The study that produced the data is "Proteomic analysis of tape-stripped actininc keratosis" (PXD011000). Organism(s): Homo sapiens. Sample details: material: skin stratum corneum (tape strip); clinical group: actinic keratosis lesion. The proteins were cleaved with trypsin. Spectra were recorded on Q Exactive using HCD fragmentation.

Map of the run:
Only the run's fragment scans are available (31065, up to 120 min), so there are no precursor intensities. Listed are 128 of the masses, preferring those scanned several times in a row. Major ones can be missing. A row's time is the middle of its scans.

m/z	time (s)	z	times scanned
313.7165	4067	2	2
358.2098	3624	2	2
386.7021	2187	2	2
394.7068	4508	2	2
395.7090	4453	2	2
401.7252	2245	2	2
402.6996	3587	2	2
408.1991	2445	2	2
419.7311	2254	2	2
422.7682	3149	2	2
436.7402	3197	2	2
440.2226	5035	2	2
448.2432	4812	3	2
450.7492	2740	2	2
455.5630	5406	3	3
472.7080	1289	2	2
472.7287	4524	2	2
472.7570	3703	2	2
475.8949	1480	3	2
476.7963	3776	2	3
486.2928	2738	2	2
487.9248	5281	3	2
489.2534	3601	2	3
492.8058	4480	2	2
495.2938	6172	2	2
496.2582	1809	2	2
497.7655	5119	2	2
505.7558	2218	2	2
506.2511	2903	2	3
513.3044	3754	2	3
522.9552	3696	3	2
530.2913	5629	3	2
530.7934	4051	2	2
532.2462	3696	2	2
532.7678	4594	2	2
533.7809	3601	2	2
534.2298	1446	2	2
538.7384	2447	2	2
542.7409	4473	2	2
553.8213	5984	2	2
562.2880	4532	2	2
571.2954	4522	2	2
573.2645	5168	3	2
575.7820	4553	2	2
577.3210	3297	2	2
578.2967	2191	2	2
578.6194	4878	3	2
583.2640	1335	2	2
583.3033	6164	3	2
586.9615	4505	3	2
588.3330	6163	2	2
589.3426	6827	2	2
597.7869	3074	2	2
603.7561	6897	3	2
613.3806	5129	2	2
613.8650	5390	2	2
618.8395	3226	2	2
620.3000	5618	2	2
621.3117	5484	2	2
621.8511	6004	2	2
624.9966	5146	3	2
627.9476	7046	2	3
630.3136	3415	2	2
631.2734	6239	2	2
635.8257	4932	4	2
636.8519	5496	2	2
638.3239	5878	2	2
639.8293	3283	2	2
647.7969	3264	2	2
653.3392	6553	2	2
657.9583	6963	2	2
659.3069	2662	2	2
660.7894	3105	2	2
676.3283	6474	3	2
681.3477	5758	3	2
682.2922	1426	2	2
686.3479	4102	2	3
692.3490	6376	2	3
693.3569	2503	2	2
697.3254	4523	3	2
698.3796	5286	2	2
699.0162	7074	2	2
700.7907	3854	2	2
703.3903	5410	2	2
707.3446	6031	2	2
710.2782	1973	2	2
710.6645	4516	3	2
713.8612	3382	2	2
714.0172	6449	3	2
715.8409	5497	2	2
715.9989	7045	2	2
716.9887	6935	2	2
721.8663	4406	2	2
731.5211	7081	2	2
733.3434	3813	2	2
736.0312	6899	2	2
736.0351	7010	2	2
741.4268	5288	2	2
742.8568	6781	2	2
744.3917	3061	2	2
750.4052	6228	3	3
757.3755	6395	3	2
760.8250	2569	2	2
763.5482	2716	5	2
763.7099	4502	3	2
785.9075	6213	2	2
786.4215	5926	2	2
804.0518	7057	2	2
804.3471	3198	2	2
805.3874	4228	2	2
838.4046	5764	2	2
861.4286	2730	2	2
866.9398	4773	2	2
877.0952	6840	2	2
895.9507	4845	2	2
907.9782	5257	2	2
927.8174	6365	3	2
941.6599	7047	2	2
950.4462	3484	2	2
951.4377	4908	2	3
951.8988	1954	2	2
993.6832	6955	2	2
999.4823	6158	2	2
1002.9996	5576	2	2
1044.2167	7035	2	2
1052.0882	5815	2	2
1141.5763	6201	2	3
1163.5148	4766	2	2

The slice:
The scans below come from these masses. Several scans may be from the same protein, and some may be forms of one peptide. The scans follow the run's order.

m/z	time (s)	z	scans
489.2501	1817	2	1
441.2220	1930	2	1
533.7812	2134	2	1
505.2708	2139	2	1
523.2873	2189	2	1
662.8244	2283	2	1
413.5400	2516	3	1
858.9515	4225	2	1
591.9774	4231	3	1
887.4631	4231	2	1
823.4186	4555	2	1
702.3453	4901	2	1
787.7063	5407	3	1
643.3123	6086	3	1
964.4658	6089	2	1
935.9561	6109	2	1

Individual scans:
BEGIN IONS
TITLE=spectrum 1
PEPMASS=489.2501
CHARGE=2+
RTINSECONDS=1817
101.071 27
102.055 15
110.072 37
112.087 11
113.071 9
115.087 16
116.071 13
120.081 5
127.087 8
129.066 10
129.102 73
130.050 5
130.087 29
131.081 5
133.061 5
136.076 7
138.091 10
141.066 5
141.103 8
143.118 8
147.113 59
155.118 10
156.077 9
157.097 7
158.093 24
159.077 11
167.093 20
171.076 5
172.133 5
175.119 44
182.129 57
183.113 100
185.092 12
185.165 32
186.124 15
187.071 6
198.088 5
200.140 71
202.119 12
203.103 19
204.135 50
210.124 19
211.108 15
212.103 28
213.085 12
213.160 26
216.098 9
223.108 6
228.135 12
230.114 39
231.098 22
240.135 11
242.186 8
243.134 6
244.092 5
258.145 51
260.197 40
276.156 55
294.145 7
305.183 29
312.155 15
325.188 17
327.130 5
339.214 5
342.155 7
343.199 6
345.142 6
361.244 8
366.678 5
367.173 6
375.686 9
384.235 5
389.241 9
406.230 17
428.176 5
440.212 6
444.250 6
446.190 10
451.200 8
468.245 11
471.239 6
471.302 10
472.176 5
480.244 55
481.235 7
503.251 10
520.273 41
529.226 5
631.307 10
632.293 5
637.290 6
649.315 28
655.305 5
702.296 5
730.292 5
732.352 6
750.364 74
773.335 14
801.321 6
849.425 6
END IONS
Matched peaks: 147.11 y1; 204.14 y2; 305.18 y3; 406.23 y4; 520.27 y5; 649.32 y6; 750.36 y7; 375.69 y7(2+); 849.43 y8; 228.14 b2; 129.10 y1-H2O; 130.09 y1-NH3; 186.12 y2-H2O; 503.25 y5-NH3; 631.31 y6-H2O; 632.29 y6-NH3; 732.35 y7-H2O; 366.68 y7-H2O(2+); 367.17 y7-NH3(2+); 210.12 b2-H2O; 211.11 b2-NH3; 312.16 b3-NH3; 440.21 b4-H2O; 655.31 b6-H2O; 101.07 a1; 200.14 a2; 480.24 precursor-H2O(2+); 327.13 internal TEN-H2O; 345.14 internal TEN; 446.19 internal TENT; 102.06 imm E
Potential peptides: {"QVTENTTGK": "99%"}
From: Serpin B3 (SERPINB3, P29508)

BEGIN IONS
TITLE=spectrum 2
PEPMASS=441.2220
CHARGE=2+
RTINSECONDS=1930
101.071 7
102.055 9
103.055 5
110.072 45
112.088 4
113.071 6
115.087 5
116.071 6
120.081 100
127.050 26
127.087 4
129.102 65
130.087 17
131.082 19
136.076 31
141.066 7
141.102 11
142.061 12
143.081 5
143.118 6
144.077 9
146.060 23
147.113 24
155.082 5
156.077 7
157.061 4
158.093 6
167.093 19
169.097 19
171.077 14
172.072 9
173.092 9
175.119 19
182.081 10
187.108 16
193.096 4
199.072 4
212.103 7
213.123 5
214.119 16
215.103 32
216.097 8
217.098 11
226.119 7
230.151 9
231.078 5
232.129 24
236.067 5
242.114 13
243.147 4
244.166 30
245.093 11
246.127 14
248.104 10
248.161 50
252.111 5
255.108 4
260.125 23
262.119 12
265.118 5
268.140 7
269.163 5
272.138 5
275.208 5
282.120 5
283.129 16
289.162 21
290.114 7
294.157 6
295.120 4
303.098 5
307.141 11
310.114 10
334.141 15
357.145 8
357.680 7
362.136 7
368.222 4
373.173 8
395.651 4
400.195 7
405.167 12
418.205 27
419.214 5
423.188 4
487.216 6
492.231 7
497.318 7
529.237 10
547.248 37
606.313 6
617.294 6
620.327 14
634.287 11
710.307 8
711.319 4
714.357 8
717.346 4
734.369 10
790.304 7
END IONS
Matched peaks: 147.11 y1; 248.16 y2; 492.23 y4; 620.33 y5; 734.37 y6; 262.12 b2; 634.29 b5; 129.10 y1-H2O; 130.09 y1-NH3; 230.15 y2-H2O; 717.35 y6-NH3; 245.09 b2-NH3; 373.17 internal KED; 487.22 internal NKED; 102.06 imm E; 120.08 imm F
Potential peptides: {"FNKEDTK": "99%"}
From: Serpin B3 (SERPINB3, P29508)

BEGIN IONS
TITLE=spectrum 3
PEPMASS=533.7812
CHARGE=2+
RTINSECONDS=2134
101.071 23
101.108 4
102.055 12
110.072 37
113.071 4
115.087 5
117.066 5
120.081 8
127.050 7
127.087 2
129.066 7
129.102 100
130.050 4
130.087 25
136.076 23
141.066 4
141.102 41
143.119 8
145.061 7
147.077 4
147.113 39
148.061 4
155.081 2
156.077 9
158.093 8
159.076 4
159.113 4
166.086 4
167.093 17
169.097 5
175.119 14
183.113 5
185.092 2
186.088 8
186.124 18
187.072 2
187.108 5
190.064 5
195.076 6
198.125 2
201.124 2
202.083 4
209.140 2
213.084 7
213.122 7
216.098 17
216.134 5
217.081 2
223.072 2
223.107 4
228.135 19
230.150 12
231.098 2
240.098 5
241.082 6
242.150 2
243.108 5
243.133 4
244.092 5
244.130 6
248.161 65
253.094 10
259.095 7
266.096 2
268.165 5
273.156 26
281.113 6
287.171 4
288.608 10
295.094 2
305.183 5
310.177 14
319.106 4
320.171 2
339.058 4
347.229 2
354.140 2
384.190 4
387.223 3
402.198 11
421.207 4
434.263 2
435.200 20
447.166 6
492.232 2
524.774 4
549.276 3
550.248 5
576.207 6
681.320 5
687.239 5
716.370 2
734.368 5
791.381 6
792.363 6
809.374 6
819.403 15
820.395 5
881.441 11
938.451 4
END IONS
Relative to scan 2, this peptide measures about 185.12 Da heavier. Shared peaks include that scan's y1, y2, y4 and y6. Moved by the same mass: scan 2's b5 to 819.40 (b6 here).
Matched peaks: 147.11 y1; 248.16 y2; 492.23 y4; 734.37 y6; 881.44 y7; 186.12 b1; 819.40 b6; 129.10 y1-H2O; 130.09 y1-NH3; 230.15 y2-H2O; 524.77 precursor-H2O(2+); 101.11 imm K; 102.06 imm E; 120.08 imm F
Potential peptides: {"[Carbamidomethyl]-KFNKEDTK": "55%", "K[Carbamidomethyl]FNKEDTK": "30%"}
Localization is not certain.
From: Serpin B3 (SERPINB3, P29508)

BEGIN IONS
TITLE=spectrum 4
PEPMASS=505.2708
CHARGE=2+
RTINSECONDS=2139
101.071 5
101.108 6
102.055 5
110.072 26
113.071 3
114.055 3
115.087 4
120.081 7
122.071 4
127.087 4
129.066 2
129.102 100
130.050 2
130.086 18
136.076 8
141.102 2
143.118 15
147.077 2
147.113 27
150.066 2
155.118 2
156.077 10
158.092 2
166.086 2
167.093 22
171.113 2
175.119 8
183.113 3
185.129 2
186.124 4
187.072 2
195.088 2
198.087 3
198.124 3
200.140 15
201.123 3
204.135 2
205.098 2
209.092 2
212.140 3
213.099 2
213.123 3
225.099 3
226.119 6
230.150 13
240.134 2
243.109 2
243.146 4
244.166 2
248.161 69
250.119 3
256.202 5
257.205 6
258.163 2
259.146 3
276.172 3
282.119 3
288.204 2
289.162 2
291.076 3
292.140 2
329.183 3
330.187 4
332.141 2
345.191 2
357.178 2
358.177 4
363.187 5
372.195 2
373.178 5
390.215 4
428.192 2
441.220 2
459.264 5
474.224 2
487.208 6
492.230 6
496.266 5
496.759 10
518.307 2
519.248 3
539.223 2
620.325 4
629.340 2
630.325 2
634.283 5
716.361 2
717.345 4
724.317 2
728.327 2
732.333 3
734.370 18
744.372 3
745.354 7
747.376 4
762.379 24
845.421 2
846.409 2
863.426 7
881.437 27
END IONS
Relative to scan 2, the neutral mass is about 128.10 Da heavier. The peaks in common include scan 2's y1, y2, y4, y5 and y6. Moved by the same mass: scan 2's b2 to 390.22 (b3 here), b5 to 762.38 (b6 here).
Matched peaks: 147.11 y1; 248.16 y2; 363.19 y3; 492.23 y4; 620.33 y5; 734.37 y6; 881.44 y7; 441.22 y7(2+); 276.17 b2; 390.22 b3; 518.31 b4; 762.38 b6; 863.43 b7; 129.10 y1-H2O; 130.09 y1-NH3; 230.15 y2-H2O; 474.22 y4-H2O; 716.36 y6-H2O; 717.35 y6-NH3; 258.16 b2-H2O; 259.15 b2-NH3; 629.34 b5-H2O; 630.33 b5-NH3; 744.37 b6-H2O; 745.35 b6-NH3; 373.18 b6-NH3(2+); 845.42 b7-H2O; 101.11 a1; 496.27 precursor-H2O(2+); 496.76 precursor-NH3(2+); 243.15 internal NK; 102.06 imm E; 120.08 imm F
Potential peptides: {"KFNKEDTK": "99%"}
From: Serpin B3 (SERPINB3, P29508)

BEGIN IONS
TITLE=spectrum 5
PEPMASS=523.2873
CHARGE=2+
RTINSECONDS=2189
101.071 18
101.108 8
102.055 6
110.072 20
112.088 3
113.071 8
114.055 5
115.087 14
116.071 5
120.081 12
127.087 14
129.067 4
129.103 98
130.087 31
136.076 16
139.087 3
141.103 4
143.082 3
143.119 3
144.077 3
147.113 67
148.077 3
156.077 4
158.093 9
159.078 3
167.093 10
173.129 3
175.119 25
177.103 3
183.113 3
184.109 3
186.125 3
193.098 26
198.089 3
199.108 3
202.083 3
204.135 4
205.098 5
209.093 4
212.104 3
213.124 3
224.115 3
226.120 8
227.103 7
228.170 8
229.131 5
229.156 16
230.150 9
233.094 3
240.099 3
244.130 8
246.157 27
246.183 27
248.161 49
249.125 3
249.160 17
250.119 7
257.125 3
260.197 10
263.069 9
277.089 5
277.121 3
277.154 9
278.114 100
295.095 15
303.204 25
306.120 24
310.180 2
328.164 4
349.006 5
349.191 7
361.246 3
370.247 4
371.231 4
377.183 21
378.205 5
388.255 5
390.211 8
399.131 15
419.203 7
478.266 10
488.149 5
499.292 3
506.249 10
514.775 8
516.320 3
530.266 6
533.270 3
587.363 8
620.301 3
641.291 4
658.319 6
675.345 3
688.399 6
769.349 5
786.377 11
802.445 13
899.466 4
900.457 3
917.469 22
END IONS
Matched peaks: 147.11 y1; 260.20 y2; 388.26 y3; 516.32 y4; 688.40 y6; 802.45 y7; 917.47 y8; 244.13 b2; 530.27 b5; 658.32 b6; 786.38 b7; 899.47 b8; 129.10 y1-H2O; 130.09 y1-NH3; 370.25 y3-H2O; 371.23 y3-NH3; 499.29 y4-NH3; 900.46 y8-NH3; 226.12 b2-H2O; 227.10 b2-NH3; 641.29 b6-NH3; 769.35 b7-NH3; 101.11 a1; 514.78 precursor-NH3(2+); 328.16 internal AQQ; 101.07 imm Q
Potential peptides: {"KDNTAQQIK": "99%"}
From: Serpin B3 (SERPINB3, P29508)

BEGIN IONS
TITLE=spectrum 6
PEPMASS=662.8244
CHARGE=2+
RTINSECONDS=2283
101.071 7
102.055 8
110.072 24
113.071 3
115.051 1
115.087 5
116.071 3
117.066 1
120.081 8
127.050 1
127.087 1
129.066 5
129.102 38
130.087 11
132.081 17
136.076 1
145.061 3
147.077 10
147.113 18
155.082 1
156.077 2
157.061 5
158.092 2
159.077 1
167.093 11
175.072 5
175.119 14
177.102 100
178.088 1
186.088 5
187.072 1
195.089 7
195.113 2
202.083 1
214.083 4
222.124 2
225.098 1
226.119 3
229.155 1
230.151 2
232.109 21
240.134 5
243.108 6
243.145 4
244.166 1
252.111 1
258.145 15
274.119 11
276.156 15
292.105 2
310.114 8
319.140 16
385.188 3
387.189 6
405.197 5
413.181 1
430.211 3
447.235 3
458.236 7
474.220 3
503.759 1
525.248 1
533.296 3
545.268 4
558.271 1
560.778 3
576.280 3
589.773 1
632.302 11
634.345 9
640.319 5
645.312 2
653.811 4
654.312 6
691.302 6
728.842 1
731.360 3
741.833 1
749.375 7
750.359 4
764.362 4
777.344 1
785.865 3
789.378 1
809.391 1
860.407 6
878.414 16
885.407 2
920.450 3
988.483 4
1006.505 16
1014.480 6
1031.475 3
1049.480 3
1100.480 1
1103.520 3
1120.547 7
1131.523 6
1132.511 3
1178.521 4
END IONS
Matched peaks: 147.11 y1; 276.16 y2; 405.20 y3; 533.30 y4; 634.35 y5; 749.38 y6; 878.41 y7; 1006.51 y8; 503.76 y8(2+); 1120.55 y9; 560.78 y9(2+); 319.14 b2; 447.24 b3; 576.28 b4; 691.30 b5; 920.45 b7; 1049.48 b8; 525.25 b8(2+); 1178.52 b9; 589.77 b9(2+); 129.10 y1-H2O; 130.09 y1-NH3; 258.15 y2-H2O; 387.19 y3-H2O; 731.36 y6-H2O; 860.41 y7-H2O; 988.48 y8-H2O; 1103.52 y9-NH3; 430.21 b3-NH3; 558.27 b4-H2O; 1031.48 b8-H2O; 177.10 a1; 653.81 precursor-H2O(2+); 654.31 precursor-NH3(2+); 230.15 internal TK; 243.15 internal NK; 474.22 internal KEDT; 102.06 imm E; 120.08 imm F
Potential peptides: {"[Carbamidomethyl]-FNKEDTKEEK": "80%"}
From: Serpin B3 (SERPINB3, P29508), if the peptide is right

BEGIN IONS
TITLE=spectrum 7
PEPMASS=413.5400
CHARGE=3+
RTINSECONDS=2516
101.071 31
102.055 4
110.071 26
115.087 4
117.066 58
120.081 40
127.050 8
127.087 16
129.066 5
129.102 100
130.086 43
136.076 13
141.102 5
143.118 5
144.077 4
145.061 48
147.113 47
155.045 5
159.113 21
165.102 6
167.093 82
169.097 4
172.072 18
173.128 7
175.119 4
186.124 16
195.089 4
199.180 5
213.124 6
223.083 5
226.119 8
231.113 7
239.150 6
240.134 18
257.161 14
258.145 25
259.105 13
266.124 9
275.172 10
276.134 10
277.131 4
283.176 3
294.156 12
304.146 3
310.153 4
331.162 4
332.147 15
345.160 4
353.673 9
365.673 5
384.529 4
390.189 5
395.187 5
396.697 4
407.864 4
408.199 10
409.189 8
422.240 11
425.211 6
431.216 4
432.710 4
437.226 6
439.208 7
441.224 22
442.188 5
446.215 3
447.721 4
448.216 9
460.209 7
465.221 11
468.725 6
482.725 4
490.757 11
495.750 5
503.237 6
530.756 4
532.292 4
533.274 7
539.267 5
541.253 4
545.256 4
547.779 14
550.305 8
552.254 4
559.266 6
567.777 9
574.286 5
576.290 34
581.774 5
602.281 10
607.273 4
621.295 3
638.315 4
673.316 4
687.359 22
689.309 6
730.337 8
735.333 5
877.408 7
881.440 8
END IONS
Matched peaks: 147.11 y1; 275.17 y2; 422.24 y3; 550.31 y4; 687.36 y5; 881.44 y6; 441.22 y6(2+); 490.76 y7(2+); 547.78 y8(2+); 576.29 y9(2+); 384.53 y9(3+); 145.06 b2; 259.11 b3; 552.25 b5; 689.31 b6; 345.16 b6(2+); 409.19 b7(2+); 482.73 b8(2+); 129.10 y1-H2O; 130.09 y1-NH3; 257.16 y2-H2O; 258.15 y2-NH3; 532.29 y4-H2O; 533.27 y4-NH3; 432.71 y6-NH3(2+); 539.27 y8-NH3(2+); 567.78 y9-NH3(2+); 127.05 b2-H2O; 117.07 a2; 231.11 a3; 407.86 precursor-NH3(3+); 144.08 internal GN-CO; 172.07 internal GN; 266.12 internal HQ; 276.13 internal QF; 294.16 internal VH[Carbamidomethyl]; 332.15 internal H[Carbamidomethyl]H; 408.20 internal NVH[Carbamidomethyl]; 431.22 internal VH[Carbamidomethyl]H; 460.21 internal H[Carbamidomethyl]HQ; 465.22 internal GNVH[Carbamidomethyl]; 541.25 internal HQFQ; 545.26 internal NVH[Carbamidomethyl]H; 607.27 internal H[Carbamidomethyl]HQF; 101.07 imm Q; 110.07 imm H; 120.08 imm F
Potential peptides: {"SGNVH[Carbamidomethyl]HQFQK": "90%"}
From: Serpin B3 (SERPINB3, P29508) (or a close relative)

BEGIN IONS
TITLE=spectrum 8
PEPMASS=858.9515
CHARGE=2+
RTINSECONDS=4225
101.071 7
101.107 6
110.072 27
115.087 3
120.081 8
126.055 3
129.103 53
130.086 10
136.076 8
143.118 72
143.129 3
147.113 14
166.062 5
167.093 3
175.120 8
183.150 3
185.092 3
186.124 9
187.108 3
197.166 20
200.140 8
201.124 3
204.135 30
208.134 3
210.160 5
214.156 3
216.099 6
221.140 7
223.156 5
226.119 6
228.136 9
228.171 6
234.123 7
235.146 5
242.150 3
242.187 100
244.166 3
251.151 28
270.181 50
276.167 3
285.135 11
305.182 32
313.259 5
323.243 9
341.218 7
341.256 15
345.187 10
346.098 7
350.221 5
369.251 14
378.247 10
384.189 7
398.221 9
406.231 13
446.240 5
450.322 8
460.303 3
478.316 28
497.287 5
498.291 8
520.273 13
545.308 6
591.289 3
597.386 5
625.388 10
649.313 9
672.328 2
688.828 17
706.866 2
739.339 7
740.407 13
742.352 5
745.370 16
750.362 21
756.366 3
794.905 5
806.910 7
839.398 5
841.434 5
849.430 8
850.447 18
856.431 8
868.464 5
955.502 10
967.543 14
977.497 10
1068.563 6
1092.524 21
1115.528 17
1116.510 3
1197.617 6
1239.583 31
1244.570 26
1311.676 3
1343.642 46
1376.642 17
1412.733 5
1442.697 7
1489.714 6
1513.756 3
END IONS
Against scan 1, this peptide measures about 739.40 Da heavier. Shared peaks include scan 1's y1, y2, y3, y4, y5, y6, y7 and y8. Moved by the same mass, divided by the ion's charge: scan 1's b2 to 967.54 (b8 here), y7(2+) to 745.37 (y13(2+) here).
Matched peaks: 147.11 y1; 204.14 y2; 305.18 y3; 406.23 y4; 520.27 y5; 649.31 y6; 750.36 y7; 849.43 y8; 977.50 y9; 1092.52 y10; 1239.58 y11; 1376.64 y12; 688.83 y12(2+); 1489.71 y13; 745.37 y13(2+); 794.91 y14(2+); 228.17 b2; 341.26 b3; 478.32 b4; 625.39 b5; 740.41 b6; 868.46 b7; 967.54 b8; 1068.56 b9; 1197.62 b10; 1311.68 b11; 1412.73 b12; 706.87 b12(2+); 1513.76 b13; 129.10 y1-H2O; 130.09 y1-NH3; 186.12 y2-H2O; 187.11 y2-NH3; 210.16 b2-H2O; 323.24 b3-H2O; 460.30 b4-H2O; 101.11 a1; 313.26 a3; 450.32 a4; 597.39 a5; 850.45 precursor-NH3(2+); 350.22 internal VLH; 398.22 internal LHF; 497.29 internal VLHF; 101.07 imm Q; 110.07 imm H; 120.08 imm F
Potential peptides: {"KVLHFDQVTENTTGK": "99%"}
From: Serpin B3 (SERPINB3, P29508)

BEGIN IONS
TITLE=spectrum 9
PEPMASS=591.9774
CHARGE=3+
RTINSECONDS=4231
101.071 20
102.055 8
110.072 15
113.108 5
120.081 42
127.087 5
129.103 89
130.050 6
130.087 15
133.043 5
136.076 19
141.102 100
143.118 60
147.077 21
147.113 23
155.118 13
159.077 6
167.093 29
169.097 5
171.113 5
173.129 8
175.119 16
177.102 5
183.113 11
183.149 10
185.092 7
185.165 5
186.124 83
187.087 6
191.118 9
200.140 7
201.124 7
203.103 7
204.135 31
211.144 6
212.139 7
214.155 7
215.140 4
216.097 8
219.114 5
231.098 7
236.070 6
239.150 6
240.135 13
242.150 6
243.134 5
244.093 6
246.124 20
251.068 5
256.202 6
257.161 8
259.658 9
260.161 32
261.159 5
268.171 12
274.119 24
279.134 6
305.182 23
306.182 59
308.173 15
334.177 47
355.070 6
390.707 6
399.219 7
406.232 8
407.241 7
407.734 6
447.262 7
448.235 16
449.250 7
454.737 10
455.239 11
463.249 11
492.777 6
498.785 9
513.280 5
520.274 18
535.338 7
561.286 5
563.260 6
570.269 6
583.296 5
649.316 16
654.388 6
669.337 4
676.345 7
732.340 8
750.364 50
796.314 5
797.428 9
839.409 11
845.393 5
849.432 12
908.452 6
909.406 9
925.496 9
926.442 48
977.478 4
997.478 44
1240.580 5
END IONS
Against scan 8, this peptide measures about 57.02 Da heavier. Shared peaks include that scan's y1, y2, y3, y4, y5, y6, y7 and y8. Moved by the same mass: that scan's b4 to 535.34, b6 to 797.43, b7 to 925.50.
Matched peaks: 147.11 y1; 204.14 y2; 305.18 y3; 406.23 y4; 520.27 y5; 649.32 y6; 750.36 y7; 849.43 y8; 186.12 b1; 535.34 b4; 268.17 b4(2+); 797.43 b6; 399.22 b6(2+); 925.50 b7; 463.25 b7(2+); 129.10 y1-H2O; 130.09 y1-NH3; 259.66 b4-NH3(2+); 390.71 b6-NH3(2+); 454.74 b7-NH3(2+); 101.07 imm Q; 102.06 imm E; 110.07 imm H; 120.08 imm F; 455.24 b7-NH3(2+) isotope
Potential peptides: {"[Carbamidomethyl]-KVLHFDQVTENTTGK": "55%", "KVLH[Carbamidomethyl]FDQVTENTTGK": "15%"}
Localization is not certain.
From: Serpin B3 (SERPINB3, P29508), if the peptide is right

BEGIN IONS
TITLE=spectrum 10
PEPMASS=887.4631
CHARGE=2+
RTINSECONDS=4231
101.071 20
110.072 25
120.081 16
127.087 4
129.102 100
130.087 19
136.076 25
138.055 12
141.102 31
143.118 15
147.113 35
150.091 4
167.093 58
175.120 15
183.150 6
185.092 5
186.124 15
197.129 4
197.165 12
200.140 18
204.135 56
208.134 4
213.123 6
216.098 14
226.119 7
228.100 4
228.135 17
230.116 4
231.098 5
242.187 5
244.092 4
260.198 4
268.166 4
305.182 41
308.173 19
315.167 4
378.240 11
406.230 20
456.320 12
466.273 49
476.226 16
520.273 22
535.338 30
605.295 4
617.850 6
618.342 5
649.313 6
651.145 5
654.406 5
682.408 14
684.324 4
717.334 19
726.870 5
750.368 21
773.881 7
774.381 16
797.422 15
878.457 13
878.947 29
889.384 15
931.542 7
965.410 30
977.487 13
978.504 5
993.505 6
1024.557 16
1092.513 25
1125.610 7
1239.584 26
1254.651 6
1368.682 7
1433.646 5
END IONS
Against scan 8, the neutral mass is about 57.02 Da heavier. Recurring here: that scan's y3, y4, y5, y6, y7, y9, y10 and y11. Moved by the same mass: that scan's b4 to 535.34, b5 to 682.41, b6 to 797.42, b8 to 1024.56, b9 to 1125.61.
Matched peaks: 147.11 y1; 204.14 y2; 305.18 y3; 406.23 y4; 520.27 y5; 649.31 y6; 750.37 y7; 977.49 y9; 1092.51 y10; 1239.58 y11; 1433.65 y12; 717.33 y12(2+); 773.88 y13(2+); 535.34 b4; 682.41 b5; 797.42 b6; 1024.56 b8; 1125.61 b9; 1254.65 b10; 1368.68 b11; 129.10 y1-H2O; 130.09 y1-NH3; 186.12 y2-H2O; 726.87 b12-NH3(2+); 654.41 a5; 878.46 precursor-H2O(2+); 878.95 precursor-NH3(2+); 200.14 internal QV-CO; 216.10 internal NT; 228.14 internal QV; 231.10 internal TE; 244.09 internal DQ; 308.17 internal LH[Carbamidomethyl]; 101.07 imm Q; 110.07 imm H; 120.08 imm F
Potential peptides: {"KVLH[Carbamidomethyl]FDQVTENTTGK": "90%"}
From: Serpin B3 (SERPINB3, P29508)

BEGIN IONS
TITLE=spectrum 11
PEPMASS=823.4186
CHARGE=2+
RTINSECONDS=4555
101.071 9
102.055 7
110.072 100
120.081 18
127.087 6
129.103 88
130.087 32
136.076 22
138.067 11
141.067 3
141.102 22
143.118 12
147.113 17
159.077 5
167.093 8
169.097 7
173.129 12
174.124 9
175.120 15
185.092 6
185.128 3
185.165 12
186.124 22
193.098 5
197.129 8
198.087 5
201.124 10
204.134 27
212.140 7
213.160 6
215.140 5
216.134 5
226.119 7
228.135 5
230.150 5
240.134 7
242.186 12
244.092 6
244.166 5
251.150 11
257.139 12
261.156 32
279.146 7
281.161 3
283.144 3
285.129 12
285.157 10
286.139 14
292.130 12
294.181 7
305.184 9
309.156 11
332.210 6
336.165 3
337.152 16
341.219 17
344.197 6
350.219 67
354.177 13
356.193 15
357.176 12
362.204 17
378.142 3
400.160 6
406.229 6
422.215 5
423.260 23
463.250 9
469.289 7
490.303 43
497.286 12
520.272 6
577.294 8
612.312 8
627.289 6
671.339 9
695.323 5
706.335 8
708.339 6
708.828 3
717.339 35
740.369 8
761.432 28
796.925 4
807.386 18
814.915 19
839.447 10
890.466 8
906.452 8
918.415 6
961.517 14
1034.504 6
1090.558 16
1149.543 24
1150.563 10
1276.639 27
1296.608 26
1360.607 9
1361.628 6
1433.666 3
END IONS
Relative to scan 8, the neutral mass is about 71.07 Da lighter. Recurring here: scan 8's y1, y2, y3, y4 and y5. Moved by the same mass: scan 8's y9 to 906.45 (y8 here).
Matched peaks: 147.11 y1; 204.13 y2; 305.18 y3; 406.23 y4; 520.27 y5; 706.34 y6; 807.39 y7; 906.45 y8; 1034.50 y9; 1149.54 y10; 1296.61 y11; 1433.67 y12; 717.34 y12(2+); 213.16 b2; 350.22 b3; 497.29 b4; 612.31 b5; 740.37 b6; 839.45 b7; 129.10 y1-H2O; 130.09 y1-NH3; 186.12 y2-H2O; 708.34 y12-H2O(2+); 708.83 y12-NH3(2+); 332.21 b3-H2O; 185.17 a2; 469.29 a4; 400.16 internal HFD; 101.07 imm Q; 110.07 imm H; 120.08 imm F
Potential peptides: {"VLHFDQVTE[Carbamidomethyl]NTTGK": "65%"}
From: Serpin B3 (SERPINB3, P29508), if the peptide is right

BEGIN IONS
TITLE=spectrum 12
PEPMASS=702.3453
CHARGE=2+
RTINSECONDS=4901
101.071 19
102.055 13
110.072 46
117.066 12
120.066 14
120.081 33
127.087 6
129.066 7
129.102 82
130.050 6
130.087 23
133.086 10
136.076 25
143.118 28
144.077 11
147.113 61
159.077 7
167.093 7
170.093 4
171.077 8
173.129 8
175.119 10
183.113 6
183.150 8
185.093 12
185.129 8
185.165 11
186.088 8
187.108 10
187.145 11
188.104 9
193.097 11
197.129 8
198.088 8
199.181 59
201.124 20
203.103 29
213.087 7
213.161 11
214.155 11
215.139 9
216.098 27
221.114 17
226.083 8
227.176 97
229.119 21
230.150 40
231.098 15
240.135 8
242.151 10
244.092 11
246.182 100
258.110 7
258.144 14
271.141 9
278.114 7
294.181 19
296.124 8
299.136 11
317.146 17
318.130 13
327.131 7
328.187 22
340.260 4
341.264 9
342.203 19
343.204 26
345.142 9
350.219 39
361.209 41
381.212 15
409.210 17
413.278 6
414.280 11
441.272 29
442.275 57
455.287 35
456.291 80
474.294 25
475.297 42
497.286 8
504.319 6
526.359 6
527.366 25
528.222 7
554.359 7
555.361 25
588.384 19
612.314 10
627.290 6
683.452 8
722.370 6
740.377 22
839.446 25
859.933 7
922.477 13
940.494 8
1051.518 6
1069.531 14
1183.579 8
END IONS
Matched peaks: 120.07 y1; 221.11 y2; 213.16 b2; 350.22 b3; 497.29 b4; 612.31 b5; 740.38 b6; 839.45 b7; 940.49 b8; 1069.53 b9; 1183.58 b10; 102.06 y1-H2O; 203.10 y2-H2O; 317.15 y3-H2O; 318.13 y3-NH3; 722.37 b6-H2O; 922.48 b8-H2O; 1051.52 b9-H2O; 185.17 a2; 101.07 imm Q; 110.07 imm H; 120.08 imm F
Potential peptides: {"VLHFDQVTENTT": "99%"}
From: Serpin B3 (SERPINB3, P29508) (or a close relative)

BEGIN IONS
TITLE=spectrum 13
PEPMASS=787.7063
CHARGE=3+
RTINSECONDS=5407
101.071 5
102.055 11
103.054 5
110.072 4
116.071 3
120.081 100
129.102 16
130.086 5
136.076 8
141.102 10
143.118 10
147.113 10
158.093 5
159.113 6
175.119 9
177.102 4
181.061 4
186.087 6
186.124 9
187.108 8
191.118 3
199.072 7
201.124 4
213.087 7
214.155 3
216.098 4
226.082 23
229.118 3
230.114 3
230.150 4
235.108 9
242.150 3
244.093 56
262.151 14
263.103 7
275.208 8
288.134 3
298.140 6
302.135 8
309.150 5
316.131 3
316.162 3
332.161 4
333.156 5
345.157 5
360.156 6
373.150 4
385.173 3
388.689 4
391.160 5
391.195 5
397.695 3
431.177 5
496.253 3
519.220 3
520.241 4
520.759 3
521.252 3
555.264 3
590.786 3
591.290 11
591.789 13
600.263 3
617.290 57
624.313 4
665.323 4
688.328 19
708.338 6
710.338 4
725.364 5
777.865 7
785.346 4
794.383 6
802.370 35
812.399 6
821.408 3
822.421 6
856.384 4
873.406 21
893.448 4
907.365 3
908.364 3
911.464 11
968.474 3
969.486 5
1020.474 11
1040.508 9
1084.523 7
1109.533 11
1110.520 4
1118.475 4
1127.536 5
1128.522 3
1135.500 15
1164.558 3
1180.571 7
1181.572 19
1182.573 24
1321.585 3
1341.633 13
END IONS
Matched peaks: 175.12 y1; 262.15 y2; 391.20 y3; 520.24 y4; 617.29 y5; 309.15 y5(2+); 688.33 y6; 802.37 y7; 873.41 y8; 1020.47 y9; 1135.50 y10; 186.12 b1; 496.25 b3; 624.31 b4; 725.36 b5; 812.40 b6; 911.46 b7; 1040.51 b8; 520.76 b8(2+); 1127.54 b9; 1341.63 b11; 158.09 y1-NH3; 600.26 y5-NH3; 785.35 y7-NH3; 856.38 y8-NH3; 1118.48 y10-NH3; 316.16 b2-NH3; 708.34 b5-NH3; 794.38 b6-H2O; 397.70 b6-H2O(2+); 893.45 b7-H2O; 1109.53 b9-H2O; 1110.52 b9-NH3; 555.26 b9-H2O(2+); 159.11 internal SV-CO; 186.09 internal AN; 187.11 internal SV; 201.12 internal VE-CO; 229.12 internal VE; 230.11 internal QT; 235.11 internal DF-CO; 263.10 internal DF; 298.14 internal APE; 302.14 internal SVD; 333.16 internal FAN; 431.18 internal ESVD; 101.07 imm Q; 102.06 imm E; 120.08 imm F; 136.08 imm Y
Potential peptides: {"[Carbamidomethyl]-KFYQTSVESVDFANAPEESR": "80%"}
From: Serpin B3 (SERPINB3, P29508), if the peptide is right

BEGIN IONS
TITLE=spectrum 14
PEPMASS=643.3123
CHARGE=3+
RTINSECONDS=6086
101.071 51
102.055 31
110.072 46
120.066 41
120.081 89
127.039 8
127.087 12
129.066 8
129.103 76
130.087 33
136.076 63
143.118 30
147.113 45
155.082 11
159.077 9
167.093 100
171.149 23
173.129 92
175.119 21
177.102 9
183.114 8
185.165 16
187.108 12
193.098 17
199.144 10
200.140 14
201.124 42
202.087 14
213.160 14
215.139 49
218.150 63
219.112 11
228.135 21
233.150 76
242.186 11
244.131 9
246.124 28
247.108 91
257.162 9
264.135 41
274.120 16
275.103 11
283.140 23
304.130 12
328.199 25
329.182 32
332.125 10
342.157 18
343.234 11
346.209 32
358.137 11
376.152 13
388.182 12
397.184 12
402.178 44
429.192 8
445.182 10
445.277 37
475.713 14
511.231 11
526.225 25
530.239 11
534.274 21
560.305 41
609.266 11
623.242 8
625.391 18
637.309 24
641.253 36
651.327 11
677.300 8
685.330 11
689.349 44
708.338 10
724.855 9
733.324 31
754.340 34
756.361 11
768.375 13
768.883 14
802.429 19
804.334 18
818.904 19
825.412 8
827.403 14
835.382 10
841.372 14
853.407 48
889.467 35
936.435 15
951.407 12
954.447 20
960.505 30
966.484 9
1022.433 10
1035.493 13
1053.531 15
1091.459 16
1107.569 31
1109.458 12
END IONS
Matched peaks: 147.11 y1; 218.15 y2; 346.21 y3; 445.28 y4; 560.31 y5; 689.35 y6; 802.43 y7; 889.47 y8; 960.51 y9; 1107.57 y10; 651.33 y11(2+); 724.86 y12(2+); 768.38 y13(2+); 818.90 y14(2+); 129.10 y1-H2O; 130.09 y1-NH3; 200.14 y2-H2O; 201.12 y2-NH3; 328.20 y3-H2O; 329.18 y3-NH3; 274.12 b2-H2O; 275.10 b2-NH3; 376.15 b3-NH3; 609.27 b5-H2O; 804.33 b6-NH3; 402.18 b6-H2O(2+); 951.41 b7-NH3; 475.71 b7-H2O(2+); 1022.43 b8-NH3; 511.23 b8-H2O(2+); 1109.46 b9-NH3; 733.32 b12-H2O(2+); 101.07 a1; 264.14 a2; 637.31 precursor-H2O(3+); 159.08 internal AS; 219.11 internal FA; 228.14 internal VQ; 342.16 internal FH[Carbamidomethyl]; 429.19 internal SFH[Carbamidomethyl]; 530.24 internal TSFH[Carbamidomethyl]; 102.06 imm E; 110.07 imm H; 120.08 imm F; 136.08 imm Y
Potential peptides: {"QYTSFH[Carbamidomethyl]FASLEDVQAK": "90%"}
From: Serpin B3 (SERPINB3, P29508)

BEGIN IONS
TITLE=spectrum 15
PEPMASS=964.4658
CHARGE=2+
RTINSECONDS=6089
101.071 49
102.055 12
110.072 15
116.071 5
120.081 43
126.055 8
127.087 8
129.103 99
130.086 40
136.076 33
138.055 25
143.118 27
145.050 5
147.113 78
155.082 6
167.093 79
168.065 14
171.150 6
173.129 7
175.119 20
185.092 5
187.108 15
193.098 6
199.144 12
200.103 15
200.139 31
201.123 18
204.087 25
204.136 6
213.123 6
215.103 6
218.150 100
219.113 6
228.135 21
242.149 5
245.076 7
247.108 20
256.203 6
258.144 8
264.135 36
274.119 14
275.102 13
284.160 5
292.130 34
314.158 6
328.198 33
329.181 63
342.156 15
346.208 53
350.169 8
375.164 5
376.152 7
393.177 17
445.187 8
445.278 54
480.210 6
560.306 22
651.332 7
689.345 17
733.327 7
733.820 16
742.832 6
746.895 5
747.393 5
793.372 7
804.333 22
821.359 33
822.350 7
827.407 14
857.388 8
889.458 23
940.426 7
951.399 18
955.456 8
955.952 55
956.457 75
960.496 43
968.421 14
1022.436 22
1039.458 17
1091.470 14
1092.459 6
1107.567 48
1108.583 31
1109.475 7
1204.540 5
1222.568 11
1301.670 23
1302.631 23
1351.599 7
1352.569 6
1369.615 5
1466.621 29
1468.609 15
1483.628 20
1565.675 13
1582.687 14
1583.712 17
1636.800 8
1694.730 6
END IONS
Same neutral mass as scan 14, at another charge and at about the same time. Recurring here: scan 14's y3, y4, y5, y6, y8, y9, y10 and y11(2+).
Matched peaks: 147.11 y1; 218.15 y2; 346.21 y3; 445.28 y4; 560.31 y5; 689.35 y6; 889.46 y8; 960.50 y9; 1107.57 y10; 1301.67 y11; 651.33 y11(2+); 1636.80 y14; 292.13 b2; 393.18 b3; 480.21 b4; 821.36 b6; 968.42 b7; 1039.46 b8; 1483.63 b12; 129.10 y1-H2O; 130.09 y1-NH3; 200.14 y2-H2O; 201.12 y2-NH3; 328.20 y3-H2O; 329.18 y3-NH3; 274.12 b2-H2O; 275.10 b2-NH3; 375.16 b3-H2O; 376.15 b3-NH3; 804.33 b6-NH3; 951.40 b7-NH3; 1022.44 b8-NH3; 1109.48 b9-NH3; 1222.57 b10-NH3; 1351.60 b11-NH3; 1466.62 b12-NH3; 733.33 b12-H2O(2+); 733.82 b12-NH3(2+); 1565.68 b13-NH3; 101.07 a1; 264.14 a2; 940.43 a7; 955.46 precursor-H2O(2+); 955.95 precursor-NH3(2+); 187.11 internal DV-CO; 200.10 internal QA; 215.10 internal DV; 219.11 internal FA; 228.14 internal VQ; 245.08 internal ED; 342.16 internal FH[Carbamidomethyl]; 102.06 imm E; 110.07 imm H; 120.08 imm F; 136.08 imm Y; 956.46 precursor-NH3(2+) isotope
Potential peptides: {"QYTSFH[Carbamidomethyl]FASLEDVQAK": "90%"}
From: Serpin B3 (SERPINB3, P29508)

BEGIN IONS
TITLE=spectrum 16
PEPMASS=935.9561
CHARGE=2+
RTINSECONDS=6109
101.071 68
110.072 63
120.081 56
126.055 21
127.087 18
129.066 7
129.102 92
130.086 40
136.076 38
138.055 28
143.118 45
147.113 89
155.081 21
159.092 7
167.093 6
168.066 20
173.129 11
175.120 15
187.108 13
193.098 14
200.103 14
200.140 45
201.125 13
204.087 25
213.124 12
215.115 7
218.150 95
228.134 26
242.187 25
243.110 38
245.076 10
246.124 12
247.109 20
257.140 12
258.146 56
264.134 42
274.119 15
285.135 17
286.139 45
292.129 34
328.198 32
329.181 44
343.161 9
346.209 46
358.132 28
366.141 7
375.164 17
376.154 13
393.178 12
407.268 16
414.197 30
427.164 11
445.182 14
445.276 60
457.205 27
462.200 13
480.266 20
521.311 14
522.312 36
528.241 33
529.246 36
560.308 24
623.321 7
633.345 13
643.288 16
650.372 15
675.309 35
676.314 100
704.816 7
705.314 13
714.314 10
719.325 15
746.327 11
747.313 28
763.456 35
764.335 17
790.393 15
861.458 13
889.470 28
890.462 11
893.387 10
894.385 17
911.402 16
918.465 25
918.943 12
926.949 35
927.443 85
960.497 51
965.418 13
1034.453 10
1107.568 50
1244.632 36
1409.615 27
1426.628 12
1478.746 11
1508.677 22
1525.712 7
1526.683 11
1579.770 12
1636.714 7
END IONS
Relative to scan 14, this peptide measures about 57.02 Da lighter. Recurring here: that scan's y1, y2, y3, y4, y5, y8, y9 and y10. Moved by the same mass, divided by the ion's charge: that scan's y14(2+) to 790.39.
Matched peaks: 147.11 y1; 218.15 y2; 346.21 y3; 445.28 y4; 560.31 y5; 889.47 y8; 960.50 y9; 1107.57 y10; 1244.63 y11; 1478.75 y13; 1579.77 y14; 790.39 y14(2+); 292.13 b2; 393.18 b3; 764.34 b6; 911.40 b7; 1426.63 b12; 1525.71 b13; 129.10 y1-H2O; 130.09 y1-NH3; 200.14 y2-H2O; 201.13 y2-NH3; 328.20 y3-H2O; 329.18 y3-NH3; 274.12 b2-H2O; 375.16 b3-H2O; 376.15 b3-NH3; 462.20 b4-H2O; 746.33 b6-H2O; 747.31 b6-NH3; 893.39 b7-H2O; 894.39 b7-NH3; 965.42 b8-NH3; 1409.62 b12-NH3; 704.82 b12-H2O(2+); 705.31 b12-NH3(2+); 1508.68 b13-NH3; 1636.71 b14-NH3; 101.07 a1; 264.13 a2; 926.95 precursor-H2O(2+); 927.44 precursor-NH3(2+); 200.10 internal QA; 228.13 internal VQ; 245.08 internal ED; 257.14 internal FH-CO; 285.14 internal FH; 343.16 internal DVQ; 414.20 internal DVQA; 110.07 imm H; 120.08 imm F; 136.08 imm Y
Potential peptides: {"QYTSFHFASLEDVQAK": "99%"}
From: Serpin B3 (SERPINB3, P29508)

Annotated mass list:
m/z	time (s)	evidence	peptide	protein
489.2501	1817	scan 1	QVTENTTGK	SERPINB3
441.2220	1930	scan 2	FNKEDTK	SERPINB3
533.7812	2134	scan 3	[Carbamidomethyl]-KFNKEDTK (site uncertain)	SERPINB3
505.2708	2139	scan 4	KFNKEDTK	SERPINB3
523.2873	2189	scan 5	KDNTAQQIK	SERPINB3
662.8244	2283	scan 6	[Carbamidomethyl]-FNKEDTKEEK (uncertain)	SERPINB3, if the peptide is right
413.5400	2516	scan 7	SGNVH[Carbamidomethyl]HQFQK	SERPINB3 (or a close relative)
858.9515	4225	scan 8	KVLHFDQVTENTTGK	SERPINB3
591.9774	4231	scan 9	[Carbamidomethyl]-KVLHFDQVTENTTGK (uncertain)	SERPINB3, if the peptide is right
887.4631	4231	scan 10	KVLH[Carbamidomethyl]FDQVTENTTGK	SERPINB3
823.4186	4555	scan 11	VLHFDQVTE[Carbamidomethyl]NTTGK (uncertain)	SERPINB3, if the peptide is right
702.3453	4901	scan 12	VLHFDQVTENTT	SERPINB3 (or a close relative)
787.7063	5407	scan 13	[Carbamidomethyl]-KFYQTSVESVDFANAPEESR (uncertain)	SERPINB3, if the peptide is right
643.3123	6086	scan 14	QYTSFH[Carbamidomethyl]FASLEDVQAK	SERPINB3
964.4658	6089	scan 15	QYTSFH[Carbamidomethyl]FASLEDVQAK	SERPINB3
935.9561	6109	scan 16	QYTSFHFASLEDVQAK	SERPINB3

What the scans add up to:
- Scans 1, 2, 3, 4, 5, 7, 8, 10, 12, 14, 15 and 16: 8 peptides of Serpin B3 (SERPINB3, P29508). These scans cover residues 46-69, 78-87, 189-196 and 215-230 of its 390 residues. 2 of the peptides could also come from a close relative. Scans 6, 9, 11 and 13 may belong here too.